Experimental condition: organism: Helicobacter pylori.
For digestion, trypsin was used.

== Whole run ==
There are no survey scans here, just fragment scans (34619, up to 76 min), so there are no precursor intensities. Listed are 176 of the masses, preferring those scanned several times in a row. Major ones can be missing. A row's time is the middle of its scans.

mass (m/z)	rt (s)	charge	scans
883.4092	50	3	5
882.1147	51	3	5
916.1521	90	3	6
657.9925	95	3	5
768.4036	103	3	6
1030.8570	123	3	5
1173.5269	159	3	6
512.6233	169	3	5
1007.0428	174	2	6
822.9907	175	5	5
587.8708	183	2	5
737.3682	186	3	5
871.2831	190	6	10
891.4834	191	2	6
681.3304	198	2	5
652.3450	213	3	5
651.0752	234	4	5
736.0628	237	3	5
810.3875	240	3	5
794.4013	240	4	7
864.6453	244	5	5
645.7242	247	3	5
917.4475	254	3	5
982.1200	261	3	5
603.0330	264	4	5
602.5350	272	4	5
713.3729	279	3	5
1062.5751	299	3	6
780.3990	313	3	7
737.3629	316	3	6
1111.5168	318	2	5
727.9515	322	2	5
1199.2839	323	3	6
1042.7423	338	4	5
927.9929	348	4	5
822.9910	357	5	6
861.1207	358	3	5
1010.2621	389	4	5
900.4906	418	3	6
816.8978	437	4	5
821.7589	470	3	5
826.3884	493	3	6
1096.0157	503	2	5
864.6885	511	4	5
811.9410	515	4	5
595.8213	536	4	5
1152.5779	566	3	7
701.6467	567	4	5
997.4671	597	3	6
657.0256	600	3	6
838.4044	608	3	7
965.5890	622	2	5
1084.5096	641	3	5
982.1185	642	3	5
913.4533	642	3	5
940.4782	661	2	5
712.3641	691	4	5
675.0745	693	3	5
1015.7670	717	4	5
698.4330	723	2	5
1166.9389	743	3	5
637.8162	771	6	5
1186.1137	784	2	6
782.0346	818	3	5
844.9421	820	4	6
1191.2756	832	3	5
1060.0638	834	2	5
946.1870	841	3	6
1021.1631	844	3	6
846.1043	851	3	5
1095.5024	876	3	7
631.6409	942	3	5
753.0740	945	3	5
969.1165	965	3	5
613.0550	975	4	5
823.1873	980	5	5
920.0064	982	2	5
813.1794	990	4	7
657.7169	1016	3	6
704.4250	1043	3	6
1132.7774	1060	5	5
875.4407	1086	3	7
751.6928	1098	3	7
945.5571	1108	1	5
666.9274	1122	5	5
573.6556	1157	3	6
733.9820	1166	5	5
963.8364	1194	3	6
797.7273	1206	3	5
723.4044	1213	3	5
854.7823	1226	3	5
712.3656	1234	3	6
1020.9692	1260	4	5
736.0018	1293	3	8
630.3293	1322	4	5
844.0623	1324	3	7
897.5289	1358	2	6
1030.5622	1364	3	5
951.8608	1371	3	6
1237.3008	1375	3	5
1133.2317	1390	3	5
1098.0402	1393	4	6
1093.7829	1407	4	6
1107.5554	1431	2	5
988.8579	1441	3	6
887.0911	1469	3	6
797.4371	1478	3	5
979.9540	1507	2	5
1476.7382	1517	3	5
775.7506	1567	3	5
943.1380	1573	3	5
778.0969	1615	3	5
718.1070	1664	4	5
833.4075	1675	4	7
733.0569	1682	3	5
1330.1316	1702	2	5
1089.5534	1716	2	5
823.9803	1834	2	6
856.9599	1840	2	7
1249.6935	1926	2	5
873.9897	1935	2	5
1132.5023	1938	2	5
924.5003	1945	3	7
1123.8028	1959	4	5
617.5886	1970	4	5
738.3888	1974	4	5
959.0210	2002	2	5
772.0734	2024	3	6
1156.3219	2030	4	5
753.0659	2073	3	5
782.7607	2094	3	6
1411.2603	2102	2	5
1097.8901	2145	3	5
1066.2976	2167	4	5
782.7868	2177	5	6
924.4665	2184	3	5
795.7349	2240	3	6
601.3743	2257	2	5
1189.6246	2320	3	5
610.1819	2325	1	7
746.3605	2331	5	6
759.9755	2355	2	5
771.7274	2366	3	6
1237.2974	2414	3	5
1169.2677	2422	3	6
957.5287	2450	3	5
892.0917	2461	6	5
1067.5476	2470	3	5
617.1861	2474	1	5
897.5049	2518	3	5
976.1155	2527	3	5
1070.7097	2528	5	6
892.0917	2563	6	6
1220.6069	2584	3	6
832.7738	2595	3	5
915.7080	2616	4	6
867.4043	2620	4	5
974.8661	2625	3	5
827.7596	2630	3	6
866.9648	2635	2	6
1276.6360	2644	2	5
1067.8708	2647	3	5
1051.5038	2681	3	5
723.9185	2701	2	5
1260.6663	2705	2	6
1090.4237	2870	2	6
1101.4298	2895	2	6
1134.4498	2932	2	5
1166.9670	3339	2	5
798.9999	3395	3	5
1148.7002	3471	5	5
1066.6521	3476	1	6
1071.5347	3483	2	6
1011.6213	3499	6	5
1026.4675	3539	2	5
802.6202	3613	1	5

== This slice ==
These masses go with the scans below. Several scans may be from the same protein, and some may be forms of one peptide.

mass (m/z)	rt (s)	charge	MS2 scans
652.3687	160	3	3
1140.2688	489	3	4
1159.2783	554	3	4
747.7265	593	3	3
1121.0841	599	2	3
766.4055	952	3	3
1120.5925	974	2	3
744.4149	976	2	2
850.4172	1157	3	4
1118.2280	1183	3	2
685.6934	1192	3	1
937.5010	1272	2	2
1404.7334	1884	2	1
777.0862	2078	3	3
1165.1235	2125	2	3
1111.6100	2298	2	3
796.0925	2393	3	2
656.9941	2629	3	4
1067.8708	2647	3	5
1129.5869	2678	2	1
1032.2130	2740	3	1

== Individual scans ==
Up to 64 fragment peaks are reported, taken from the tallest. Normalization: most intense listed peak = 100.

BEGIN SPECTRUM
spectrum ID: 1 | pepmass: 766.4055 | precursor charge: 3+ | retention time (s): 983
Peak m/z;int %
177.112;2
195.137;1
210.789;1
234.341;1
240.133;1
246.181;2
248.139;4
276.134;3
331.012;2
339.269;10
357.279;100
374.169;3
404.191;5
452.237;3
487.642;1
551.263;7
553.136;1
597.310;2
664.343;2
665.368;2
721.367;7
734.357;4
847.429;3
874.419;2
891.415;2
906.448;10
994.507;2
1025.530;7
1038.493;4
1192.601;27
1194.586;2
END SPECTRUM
Hits:
1. (cam)-AFQFLGLSALPTFIC(cam)NDVVK, fair
Source protein: NAD(P)H-dependent oxidoreductase (F7218_07480, A0A5M8VN75), if the peptide is right
Labelled peaks:
246.181 → y2
248.139 → a2
276.134 → b2
404.191 → b3
551.263 → b4
664.343 → b5
721.367 → b6
734.357 → y6
847.429 → y7
994.507 → y8
1192.601 → y10

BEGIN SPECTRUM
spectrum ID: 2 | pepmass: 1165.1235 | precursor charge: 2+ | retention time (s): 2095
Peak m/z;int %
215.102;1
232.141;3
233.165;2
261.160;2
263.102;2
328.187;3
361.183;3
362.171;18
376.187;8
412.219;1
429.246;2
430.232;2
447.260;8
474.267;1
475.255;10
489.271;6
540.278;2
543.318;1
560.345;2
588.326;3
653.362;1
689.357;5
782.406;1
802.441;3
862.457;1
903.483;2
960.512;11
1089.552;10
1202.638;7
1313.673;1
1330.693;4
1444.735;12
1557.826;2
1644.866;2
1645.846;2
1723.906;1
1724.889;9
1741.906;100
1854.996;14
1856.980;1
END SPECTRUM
Hits:
1. VDFILPSLNQLEGTITNIEGR, firm
Source protein: NADH dehydrogenase (B0X69_08510, A0A4Y4WQZ7)
Labelled peaks:
215.102 → b2
232.141 → y2
233.165 → internal FI-CO
261.160 → internal FI
263.102 → internal DF
361.183 → y3
362.171 → b3
376.187 → internal DFI
412.219 → internal PSLN
430.232 → internal TITN
447.260 → a4
474.267 → y4
475.255 → b4
489.271 → internal DFIL
540.278 → internal PSLNQ
653.362 → internal PSLNQL
689.357 → y6
802.441 → y7
862.457 → y16-H2O++
903.483 → y8
960.512 → y9
1089.552 → y10
1202.638 → y11
1313.673 → y12-NH3
1330.693 → y12
1444.735 → y13
1557.826 → y14
1644.866 → y15
1854.996 → y17

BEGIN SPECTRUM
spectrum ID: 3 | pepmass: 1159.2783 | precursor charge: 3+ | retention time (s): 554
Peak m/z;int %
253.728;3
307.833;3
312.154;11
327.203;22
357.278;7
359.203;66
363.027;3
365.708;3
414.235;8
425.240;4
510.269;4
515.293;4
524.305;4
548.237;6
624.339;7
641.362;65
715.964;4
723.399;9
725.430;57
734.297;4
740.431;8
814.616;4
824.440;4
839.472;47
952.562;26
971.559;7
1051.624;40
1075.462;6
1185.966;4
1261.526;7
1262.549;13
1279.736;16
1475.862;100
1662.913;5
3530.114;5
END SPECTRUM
Hits: no peptide assigned

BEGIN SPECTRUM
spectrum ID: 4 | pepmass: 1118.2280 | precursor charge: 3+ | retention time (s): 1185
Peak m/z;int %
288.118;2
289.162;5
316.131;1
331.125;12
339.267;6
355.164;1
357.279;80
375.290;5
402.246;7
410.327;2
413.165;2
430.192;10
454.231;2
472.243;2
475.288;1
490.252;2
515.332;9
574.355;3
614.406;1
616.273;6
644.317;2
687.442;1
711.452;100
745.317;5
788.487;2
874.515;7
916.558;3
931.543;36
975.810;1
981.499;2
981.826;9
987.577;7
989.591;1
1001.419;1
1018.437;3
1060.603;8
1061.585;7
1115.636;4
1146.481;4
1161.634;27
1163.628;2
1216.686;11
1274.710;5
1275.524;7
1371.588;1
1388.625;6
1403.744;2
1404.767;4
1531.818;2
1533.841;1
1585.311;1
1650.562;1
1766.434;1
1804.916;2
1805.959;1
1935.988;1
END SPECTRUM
Hits:
1. RM(ox)IEQKSNEVWEC(cam)LQEITEGYPVLLNR as its M+2 isotope, good
Source protein: Bifunctional DNA-directed RNA polymerase subunit beta-beta' (rpoBC, O25806)
Labelled peaks:
288.118 → internal TEG
289.162 → y2
316.131 → internal WE
331.125 → internal SNE
402.246 → y3
430.192 → internal SNEV
472.243 → internal QEIT
515.332 → y4
614.406 → y5
711.452 → y6
874.515 → y7
931.543 → y8
1161.634 → y10
1274.710 → y11
1403.744 → y12
1531.818 → y13
1804.916 → y15

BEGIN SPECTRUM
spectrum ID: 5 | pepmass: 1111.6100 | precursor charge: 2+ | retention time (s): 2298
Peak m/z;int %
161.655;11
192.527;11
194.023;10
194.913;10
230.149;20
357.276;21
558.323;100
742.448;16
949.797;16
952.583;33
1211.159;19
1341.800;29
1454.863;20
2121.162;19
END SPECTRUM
Hits:
1. FGATYDILFLEPILAPLNSK, good
Source protein: Phosphoribosyltransferase (B0X56_04280, A0A2T6SR47)
Labelled peaks:
558.323 → y5
742.448 → y7
952.583 → y9
1454.863 → y13

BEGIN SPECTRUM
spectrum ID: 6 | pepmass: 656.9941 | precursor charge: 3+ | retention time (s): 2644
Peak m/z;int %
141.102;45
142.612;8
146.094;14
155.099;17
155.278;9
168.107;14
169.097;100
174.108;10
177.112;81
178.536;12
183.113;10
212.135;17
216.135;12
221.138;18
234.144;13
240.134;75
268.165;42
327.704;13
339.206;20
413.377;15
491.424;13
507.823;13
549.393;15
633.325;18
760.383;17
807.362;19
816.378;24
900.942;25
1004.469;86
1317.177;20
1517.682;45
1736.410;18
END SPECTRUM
Hits:
1. APAVLGNNEVDEHFELSK, good
Source protein: 26 kDa antigen (F7218_02555, Q93SI8)
Labelled peaks:
141.102 → a2
169.097 → b2
216.135 → y2-H2O
234.144 → y2
240.134 → b3
268.165 → internal PAV
339.206 → b4
900.942 → y16++
1004.469 → y8
1517.682 → y13

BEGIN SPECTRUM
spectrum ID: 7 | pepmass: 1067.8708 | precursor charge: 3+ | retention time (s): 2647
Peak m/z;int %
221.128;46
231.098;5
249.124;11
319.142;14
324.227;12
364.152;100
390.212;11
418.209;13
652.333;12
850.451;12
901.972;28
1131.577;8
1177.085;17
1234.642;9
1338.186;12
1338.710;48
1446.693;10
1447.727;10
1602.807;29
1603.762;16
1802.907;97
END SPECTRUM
Hits:
1. TFDYPILSADLYPFAAHNMAIVVNDYLK, tentative
Source protein: a variant or close relative of Translocation protein TolB (BIZ48_07140, A0A1Q9JBX9), if the peptide is right
Labelled peaks:
221.128 → a2
249.124 → b2
324.227 → internal PIL
364.152 → b3
652.333 → y5
850.451 → b7
901.972 → y16++
1338.186 → y24++
1802.907 → y16

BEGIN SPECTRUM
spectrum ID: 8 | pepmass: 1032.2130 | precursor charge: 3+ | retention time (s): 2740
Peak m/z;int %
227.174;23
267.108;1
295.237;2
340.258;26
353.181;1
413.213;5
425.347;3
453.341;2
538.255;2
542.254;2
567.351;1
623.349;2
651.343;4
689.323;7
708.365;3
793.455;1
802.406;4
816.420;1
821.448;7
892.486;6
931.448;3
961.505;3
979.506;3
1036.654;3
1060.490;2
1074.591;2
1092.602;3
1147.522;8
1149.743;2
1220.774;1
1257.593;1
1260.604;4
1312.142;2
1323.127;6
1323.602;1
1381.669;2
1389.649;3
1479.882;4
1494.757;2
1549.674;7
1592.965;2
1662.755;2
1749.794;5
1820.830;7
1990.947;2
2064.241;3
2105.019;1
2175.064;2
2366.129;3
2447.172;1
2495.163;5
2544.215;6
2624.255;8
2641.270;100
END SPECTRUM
Hits:
1. LILIPPSANALGIASIC(cam)ELSEEIFEHEK as its M+1 isotope, speculative
2. LILIPPSANALGIASLC(cam)ELSEEIFEHEK as its M+1 isotope, speculative
3. IILIPPSANALGIASIC(cam)ELSEEIFEHEK as its M+1 isotope, speculative
Source protein: NADH dehydrogenase (B0X69_08510, A0A4Y4WQZ7)
Labelled peaks under the best match:
227.174 → b2
267.108 → internal EH
340.258 → b3
353.181 → internal PPSA
413.213 → y3
425.347 → a4
453.341 → b4
542.254 → y4
689.323 → y5
802.406 → y6
931.448 → y7
1060.490 → y8
1147.522 → y9
1260.604 → y10
1312.142 → y24-H2O++
1389.649 → y11
1549.674 → y12
1662.755 → y13
1749.794 → y14
1820.830 → y15
1990.947 → y17
2175.064 → y19
2447.172 → y22
2544.215 → y23
2624.255 → y24-NH3
2641.270 → y24

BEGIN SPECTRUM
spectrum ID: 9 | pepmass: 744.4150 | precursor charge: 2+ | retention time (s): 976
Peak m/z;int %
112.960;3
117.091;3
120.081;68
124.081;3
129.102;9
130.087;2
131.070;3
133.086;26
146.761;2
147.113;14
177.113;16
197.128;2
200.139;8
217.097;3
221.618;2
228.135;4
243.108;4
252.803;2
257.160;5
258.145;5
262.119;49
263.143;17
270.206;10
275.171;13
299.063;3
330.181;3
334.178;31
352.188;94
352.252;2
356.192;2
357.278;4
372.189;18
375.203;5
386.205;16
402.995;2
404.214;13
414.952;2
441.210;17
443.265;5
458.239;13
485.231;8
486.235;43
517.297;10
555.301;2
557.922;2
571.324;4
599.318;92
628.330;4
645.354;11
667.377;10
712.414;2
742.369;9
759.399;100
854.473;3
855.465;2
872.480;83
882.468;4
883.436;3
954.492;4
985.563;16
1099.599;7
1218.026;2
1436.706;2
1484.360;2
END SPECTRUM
Hits:
1. QLFNLINQLEQK, firm
Source protein: a variant or close relative of R4 protein (RGC53_06980, A0AAW8XEC0)
Labelled peaks:
120.081 → imm. F
129.102 → y1-H2O
130.087 → y1-NH3
147.113 → y1
200.139 → internal NL-CO
228.135 → internal NL
243.108 → internal NQ
257.160 → y2-H2O
258.145 → y2-NH3
262.119 → internal FN
275.171 → y2
356.192 → internal INQ
372.189 → b3-NH3
375.203 → internal LFN
386.205 → y3-H2O
404.214 → y3
485.231 → internal NQLE
486.235 → b4-NH3
517.297 → y4
599.318 → b5-NH3
628.330 → y5-NH3
645.354 → y5
742.369 → y6-NH3
759.399 → y6
854.473 → y7-H2O
872.480 → y7
954.492 → b8-NH3
985.563 → y8
1099.599 → y9

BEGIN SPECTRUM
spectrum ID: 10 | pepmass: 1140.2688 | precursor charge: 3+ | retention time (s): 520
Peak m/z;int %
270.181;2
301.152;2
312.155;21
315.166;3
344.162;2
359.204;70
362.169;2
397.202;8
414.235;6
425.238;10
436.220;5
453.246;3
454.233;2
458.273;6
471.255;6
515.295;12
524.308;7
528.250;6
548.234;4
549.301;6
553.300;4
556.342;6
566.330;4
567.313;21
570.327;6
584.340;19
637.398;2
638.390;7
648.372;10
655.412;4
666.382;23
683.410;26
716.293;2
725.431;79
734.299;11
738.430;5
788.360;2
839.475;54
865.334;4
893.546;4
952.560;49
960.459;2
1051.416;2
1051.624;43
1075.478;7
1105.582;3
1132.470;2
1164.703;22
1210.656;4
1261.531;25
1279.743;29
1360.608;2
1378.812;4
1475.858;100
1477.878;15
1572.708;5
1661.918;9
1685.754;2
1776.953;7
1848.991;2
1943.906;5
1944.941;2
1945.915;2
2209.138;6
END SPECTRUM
Hits:
1. GIVSNIVPVADMPYTADGEPIDIVLNPLGVPSR, good
Source protein: a variant or close relative of Bifunctional DNA-directed RNA polymerase subunit beta-beta' (rpoBC, O25806)
Labelled peaks:
270.181 → b3
301.152 → internal VSN
315.166 → internal SNI
344.162 → internal PYT-H2O
359.204 → y3
362.169 → internal PYT
414.235 → internal IVSN
453.246 → b5-H2O
454.233 → b5-NH3
458.273 → y4
471.255 → b5
515.295 → y5
548.234 → internal PYTAD
556.342 → a6
566.330 → b6-H2O
567.313 → b6-NH3
584.340 → b6
655.412 → a7
666.382 → b7-NH3
683.410 → b7
725.431 → y7
839.475 → y8
952.560 → y9
1051.624 → y10
1164.703 → y11
1279.743 → y12

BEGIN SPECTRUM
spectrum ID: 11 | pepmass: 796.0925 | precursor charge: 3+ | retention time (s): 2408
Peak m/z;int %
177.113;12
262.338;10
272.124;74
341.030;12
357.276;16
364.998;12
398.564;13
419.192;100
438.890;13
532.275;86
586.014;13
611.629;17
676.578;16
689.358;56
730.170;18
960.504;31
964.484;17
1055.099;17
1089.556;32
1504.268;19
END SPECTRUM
Hits:
1. (cam)-VDFILPSLNQLEGTITNIEGR, tentative
Source protein: NADH dehydrogenase (B0X69_08510, A0A4Y4WQZ7), if the peptide is right
Labelled peaks:
272.124 → b2
419.192 → b3
532.275 → b4
689.358 → y6
960.504 → y9
1089.556 → y10

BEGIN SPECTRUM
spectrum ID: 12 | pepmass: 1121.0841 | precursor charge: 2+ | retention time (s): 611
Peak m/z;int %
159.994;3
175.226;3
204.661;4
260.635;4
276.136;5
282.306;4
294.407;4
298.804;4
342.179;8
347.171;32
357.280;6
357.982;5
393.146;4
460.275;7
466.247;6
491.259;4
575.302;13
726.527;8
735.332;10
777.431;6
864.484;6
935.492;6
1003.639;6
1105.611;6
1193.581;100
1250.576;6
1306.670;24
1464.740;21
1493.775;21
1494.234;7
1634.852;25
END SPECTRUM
Hits:
1. AFQFLGLSALPTFIC(cam)N(deam)DVVK, good
Source protein: NAD(P)H-dependent oxidoreductase (F7218_07480, A0A5M8VN75)
Labelled peaks:
276.136 → internal FQ
347.171 → b3
460.275 → y4
575.302 → y5
735.332 → y6
777.431 → b7
935.492 → b9
1193.581 → y10
1306.670 → y11
1464.740 → y13
1634.852 → y15

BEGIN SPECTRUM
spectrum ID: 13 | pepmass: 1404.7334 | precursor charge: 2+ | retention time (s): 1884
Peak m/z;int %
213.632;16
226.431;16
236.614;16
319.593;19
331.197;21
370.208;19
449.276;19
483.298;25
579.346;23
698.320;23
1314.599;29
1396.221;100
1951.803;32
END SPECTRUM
Hits:
1. QLQLIQLVEVLEDDDERLVNDPSK, tentative
Source protein: a variant or close relative of Transcription termination/antitermination protein NusA (nusA, P55977), if the peptide is right
Labelled peaks:
331.197 → y3
370.208 → b3
483.298 → b4
579.346 → b5-NH3
1396.221 → prec-NH3++

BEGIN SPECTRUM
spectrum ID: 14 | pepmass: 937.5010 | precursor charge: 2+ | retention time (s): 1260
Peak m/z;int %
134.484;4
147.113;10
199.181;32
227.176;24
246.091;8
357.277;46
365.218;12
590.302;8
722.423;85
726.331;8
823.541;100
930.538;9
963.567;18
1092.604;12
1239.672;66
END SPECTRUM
Hits:
1. ILMNYFEAGLPFLAFK, good
Source protein: Ribonucleoside-diphosphate reductase subunit alpha (nrdA, Q9ZLF9)
Labelled peaks:
147.113 → y1
199.181 → a2
227.176 → b2
246.091 → internal MN
365.218 → y3
722.423 → y6
963.567 → y9
1092.604 → y10
1239.672 → y11

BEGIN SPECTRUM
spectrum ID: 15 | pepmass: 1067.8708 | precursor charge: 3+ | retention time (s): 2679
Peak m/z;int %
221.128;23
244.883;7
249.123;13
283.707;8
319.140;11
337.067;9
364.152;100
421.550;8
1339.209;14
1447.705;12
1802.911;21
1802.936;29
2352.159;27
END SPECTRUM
Hits:
1. TFDYPILSADLYPFAAHNMAIVVNDYLK, tentative
Source protein: a variant or close relative of Translocation protein TolB (BIZ48_07140, A0A1Q9JBX9), if the peptide is right
Labelled peaks:
221.128 → a2
249.123 → b2
364.152 → b3
1802.936 → y16
2352.159 → b21

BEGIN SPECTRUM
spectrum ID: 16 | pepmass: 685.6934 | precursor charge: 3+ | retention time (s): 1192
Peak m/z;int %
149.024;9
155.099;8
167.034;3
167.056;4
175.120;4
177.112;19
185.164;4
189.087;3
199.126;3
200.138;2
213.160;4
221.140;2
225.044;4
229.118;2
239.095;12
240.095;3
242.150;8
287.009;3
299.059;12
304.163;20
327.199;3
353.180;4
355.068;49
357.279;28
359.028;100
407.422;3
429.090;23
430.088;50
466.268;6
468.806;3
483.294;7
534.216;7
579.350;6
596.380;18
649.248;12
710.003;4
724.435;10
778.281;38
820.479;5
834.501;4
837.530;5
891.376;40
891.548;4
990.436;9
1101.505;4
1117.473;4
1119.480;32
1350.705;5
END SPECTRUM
Hits:
1. QLQLIQLVEVLEDDDER, firm
Source protein: a variant or close relative of Transcription termination/antitermination protein NusA (nusA, P55977)
Labelled peaks:
175.120 → y1
242.150 → b2
304.163 → y2
353.180 → b3-NH3
466.268 → b4-NH3
483.294 → b4
534.216 → y4
579.350 → b5-NH3
596.380 → b5
649.248 → y5
724.435 → b6
778.281 → y6
820.479 → b7-NH3
837.530 → b7
891.376 → y7
990.436 → y8
1119.480 → y9

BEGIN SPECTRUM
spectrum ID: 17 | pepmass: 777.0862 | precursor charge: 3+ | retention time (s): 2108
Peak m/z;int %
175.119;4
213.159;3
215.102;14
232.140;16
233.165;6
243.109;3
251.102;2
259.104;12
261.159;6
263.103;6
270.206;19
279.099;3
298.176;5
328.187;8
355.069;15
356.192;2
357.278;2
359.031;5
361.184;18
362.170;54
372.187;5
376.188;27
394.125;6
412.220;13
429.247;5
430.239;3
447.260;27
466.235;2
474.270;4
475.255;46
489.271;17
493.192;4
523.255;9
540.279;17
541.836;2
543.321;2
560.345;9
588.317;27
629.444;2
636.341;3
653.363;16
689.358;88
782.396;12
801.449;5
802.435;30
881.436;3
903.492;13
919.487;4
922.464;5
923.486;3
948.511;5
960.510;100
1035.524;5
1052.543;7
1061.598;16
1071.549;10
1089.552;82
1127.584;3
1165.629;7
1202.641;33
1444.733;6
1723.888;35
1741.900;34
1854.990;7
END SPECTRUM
Same neutral mass as scan 2, in a different charge state and at about the same time. Shared peaks include scan 2's y6, y7, y8, y9, y10, y11, y13 and y17.
Hits:
1. VDFILPSLNQLEGTITNIEGR, firm
Source protein: NADH dehydrogenase (B0X69_08510, A0A4Y4WQZ7)
Labelled peaks:
175.119 → y1
215.102 → b2
232.140 → y2
233.165 → internal FI-CO
243.109 → internal NQ
261.159 → internal FI
263.103 → internal DF
298.176 → internal LPS
356.192 → internal LNQ
361.184 → y3
362.170 → b3
376.188 → internal DFI
412.220 → internal PSLN
447.260 → a4
474.270 → y4
475.255 → b4
489.271 → internal DFIL
540.279 → internal PSLNQ
588.317 → y5
653.363 → internal PSLNQL
689.358 → y6
802.435 → y7
903.492 → y8
919.487 → y17-NH3++
960.510 → y9
1071.549 → y10-H2O
1089.552 → y10
1202.641 → y11
1444.733 → y13
1723.888 → y16-H2O
1741.900 → y16
1854.990 → y17

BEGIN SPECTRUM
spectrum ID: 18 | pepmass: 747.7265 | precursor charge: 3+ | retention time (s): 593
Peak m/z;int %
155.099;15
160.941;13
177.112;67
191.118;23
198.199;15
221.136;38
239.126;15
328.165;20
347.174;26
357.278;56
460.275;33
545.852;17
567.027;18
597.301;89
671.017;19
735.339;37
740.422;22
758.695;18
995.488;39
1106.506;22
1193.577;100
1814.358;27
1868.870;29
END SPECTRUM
Same neutral mass as scan 12, at another charge and at about the same time. Recurring here: scan 12's b3, y4, y6 and y10.
Hits:
1. AFQFLGLSALPTFIC(cam)N(deam)DVVK, good
Source protein: NAD(P)H-dependent oxidoreductase (F7218_07480, A0A5M8VN75)
Labelled peaks:
191.118 → a2
347.174 → b3
460.275 → y4
597.301 → y10++
735.339 → y6
995.488 → y8
1193.577 → y10

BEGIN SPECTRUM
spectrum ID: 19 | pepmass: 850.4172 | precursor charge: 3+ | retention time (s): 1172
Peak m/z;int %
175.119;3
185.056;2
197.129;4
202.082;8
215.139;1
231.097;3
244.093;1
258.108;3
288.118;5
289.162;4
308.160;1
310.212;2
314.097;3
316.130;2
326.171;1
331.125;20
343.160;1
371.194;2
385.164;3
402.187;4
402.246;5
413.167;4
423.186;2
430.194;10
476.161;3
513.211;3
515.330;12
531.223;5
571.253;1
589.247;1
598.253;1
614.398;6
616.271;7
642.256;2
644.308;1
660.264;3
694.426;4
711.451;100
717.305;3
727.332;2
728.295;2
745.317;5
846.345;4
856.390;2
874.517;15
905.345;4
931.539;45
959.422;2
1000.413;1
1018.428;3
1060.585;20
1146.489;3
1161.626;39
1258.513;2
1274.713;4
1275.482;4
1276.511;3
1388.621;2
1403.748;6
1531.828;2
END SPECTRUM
Hits:
1. SNEVWEC(cam)LQEITEGYPVLLNR, firm
Source protein: Bifunctional DNA-directed RNA polymerase subunit beta-beta' (rpoBC, O25806)
Labelled peaks:
175.119 → y1
185.056 → b2-NH3
197.129 → internal PV
202.082 → b2
215.139 → internal IT
231.097 → internal TE
244.093 → internal NE
258.108 → internal QE
288.118 → internal TEG
289.162 → y2
310.212 → internal PVL
314.097 → b3-NH3
316.130 → internal WE
331.125 → b3
343.160 → internal NEV
371.194 → internal LQE
402.246 → y3
413.167 → b4-NH3
430.194 → b4
476.161 → internal WEC(cam)
515.330 → y4
531.223 → internal EC(cam)LQ
589.247 → internal WEC(cam)L
614.398 → y5
616.271 → b5
694.426 → y6-NH3
711.451 → y6
728.295 → b6-NH3
745.317 → b6
874.517 → y7
905.345 → b7
931.539 → y8
1000.413 → b8-H2O
1018.428 → b8
1060.585 → y9
1146.489 → b9
1161.626 → y10
1258.513 → b10-NH3
1274.713 → y11
1388.621 → b11
1403.748 → y12

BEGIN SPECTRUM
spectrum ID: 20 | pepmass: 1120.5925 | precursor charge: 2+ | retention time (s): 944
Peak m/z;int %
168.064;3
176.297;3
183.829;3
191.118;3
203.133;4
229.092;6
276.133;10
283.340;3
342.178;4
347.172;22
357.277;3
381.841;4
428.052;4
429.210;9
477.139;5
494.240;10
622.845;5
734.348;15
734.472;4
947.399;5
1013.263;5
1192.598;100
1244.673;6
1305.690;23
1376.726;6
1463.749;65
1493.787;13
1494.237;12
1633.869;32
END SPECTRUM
Against scan 12, this peptide measures about 0.98 Da lighter. Shared peaks include scan 12's b3. Moved by the same mass: that scan's y6 to 734.348, y10 to 1192.598, y11 to 1305.690, y13 to 1463.749, y15 to 1633.869.
Hits:
1. AFQFLGLSALPTFIC(cam)NDVVK, good
Source protein: NAD(P)H-dependent oxidoreductase (F7218_07480, A0A5M8VN75)
Labelled peaks:
191.118 → a2
276.133 → internal FQ
347.172 → b3
494.240 → b4
734.348 → y6
1192.598 → y10
1305.690 → y11
1376.726 → y12
1463.749 → y13
1633.869 → y15

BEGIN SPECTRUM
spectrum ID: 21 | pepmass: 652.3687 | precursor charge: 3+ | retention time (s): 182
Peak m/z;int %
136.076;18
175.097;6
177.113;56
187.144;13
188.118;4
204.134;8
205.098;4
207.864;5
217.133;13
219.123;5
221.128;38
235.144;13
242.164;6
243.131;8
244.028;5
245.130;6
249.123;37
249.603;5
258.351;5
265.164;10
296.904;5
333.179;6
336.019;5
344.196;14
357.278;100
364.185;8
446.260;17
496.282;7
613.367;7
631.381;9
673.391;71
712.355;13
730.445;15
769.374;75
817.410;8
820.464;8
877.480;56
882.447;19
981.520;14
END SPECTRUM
Hits:
1. TFIVGLVPFVIGSETTFK, good
Source protein: Hydrogenase biosynthesis protein HydD (hydD, A0A0J8H6N2)
Labelled peaks:
221.128 → a2
249.123 → b2
344.196 → b3-H2O
496.282 → y4
613.367 → b6-H2O
631.381 → b6
712.355 → y6
730.445 → b7
769.374 → y7
882.447 → y8
981.520 → y9
Another precursor seems to contribute: YVTLQETLEGFGGILEGK/3 at m/z 652.01, with y2 204.134, y3 333.179, b3 364.185, y4 446.260, y7 673.391, y9 877.480

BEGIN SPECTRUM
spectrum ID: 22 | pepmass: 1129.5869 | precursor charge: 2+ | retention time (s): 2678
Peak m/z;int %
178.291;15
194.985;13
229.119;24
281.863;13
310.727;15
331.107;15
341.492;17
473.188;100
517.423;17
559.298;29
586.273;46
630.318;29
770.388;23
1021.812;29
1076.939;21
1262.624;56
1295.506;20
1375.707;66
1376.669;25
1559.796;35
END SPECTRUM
Hits:
1. DLQ(deam)DIIAILGLDELSEEDKK, good
Source protein: ATP synthase subunit beta (atpD, P55988)
Labelled peaks:
229.119 → b2
473.188 → b4
586.273 → b5
630.318 → y5-H2O
770.388 → b7
1262.624 → y11
1375.707 → y12
1559.796 → y14

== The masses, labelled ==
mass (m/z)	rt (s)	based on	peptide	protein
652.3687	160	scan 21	TFIVGLVPFVIGSETTFK	hydD
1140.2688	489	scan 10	GIVSNIVPVADMPYTADGEPIDIVLNPLGVPSR	a variant or close relative of rpoBC
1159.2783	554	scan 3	unknown	-
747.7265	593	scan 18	AFQFLGLSALPTFIC(cam)N(deam)DVVK	NAD(P)H-dependent oxidoreductase (A0A5M8VN75)
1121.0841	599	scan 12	AFQFLGLSALPTFIC(cam)N(deam)DVVK	NAD(P)H-dependent oxidoreductase (A0A5M8VN75)
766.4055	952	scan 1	(cam)-AFQFLGLSALPTFIC(cam)NDVVK (uncertain)	NAD(P)H-dependent oxidoreductase (A0A5M8VN75), if the peptide is right
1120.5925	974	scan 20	AFQFLGLSALPTFIC(cam)NDVVK	NAD(P)H-dependent oxidoreductase (A0A5M8VN75)
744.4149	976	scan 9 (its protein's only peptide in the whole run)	QLFNLINQLEQK	a variant or close relative of R4 protein (A0AAW8XEC0) (rests on one peptide)
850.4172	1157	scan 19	SNEVWEC(cam)LQEITEGYPVLLNR	rpoBC
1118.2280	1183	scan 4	RM(ox)IEQKSNEVWEC(cam)LQEITEGYPVLLNR as its M+2 isotope	rpoBC
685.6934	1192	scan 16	QLQLIQLVEVLEDDDER	a variant or close relative of nusA
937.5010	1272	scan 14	ILMNYFEAGLPFLAFK	nrdA
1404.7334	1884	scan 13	QLQLIQLVEVLEDDDERLVNDPSK (uncertain)	a variant or close relative of nusA, if the peptide is right
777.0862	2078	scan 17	VDFILPSLNQLEGTITNIEGR	NADH dehydrogenase (A0A4Y4WQZ7)
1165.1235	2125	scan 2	VDFILPSLNQLEGTITNIEGR	NADH dehydrogenase (A0A4Y4WQZ7)
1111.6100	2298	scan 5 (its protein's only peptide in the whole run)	FGATYDILFLEPILAPLNSK	Phosphoribosyltransferase (A0A2T6SR47) (rests on one peptide)
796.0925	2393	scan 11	(cam)-VDFILPSLNQLEGTITNIEGR (only a guess)	NADH dehydrogenase (A0A4Y4WQZ7), if the peptide is right
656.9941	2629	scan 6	APAVLGNNEVDEHFELSK	26 kDa antigen (Q93SI8)
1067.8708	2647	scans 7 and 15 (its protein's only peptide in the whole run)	TFDYPILSADLYPFAAHNMAIVVNDYLK (uncertain)	a variant or close relative of Translocation protein TolB (A0A1Q9JBX9), if the peptide is right (rests on one peptide)
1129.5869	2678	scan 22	DLQ(deam)DIIAILGLDELSEEDKK	atpD
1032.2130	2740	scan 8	LILIPPSANALGIASIC(cam)ELSEEIFEHEK as its M+1 isotope (I or L uncertain)	NADH dehydrogenase (A0A4Y4WQZ7)

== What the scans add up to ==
- Scans 2, 8 and 17: 2 peptides of NADH dehydrogenase (B0X69_08510, A0A4Y4WQZ7). These scans cover residues 588-615 and 642-662 of its 854 residues. Scan 11 may belong here too.
- Scans 4, 10 and 19: 3 peptides of Bifunctional DNA-directed RNA polymerase subunit beta-beta' (rpoBC, O25806) or of its close relatives.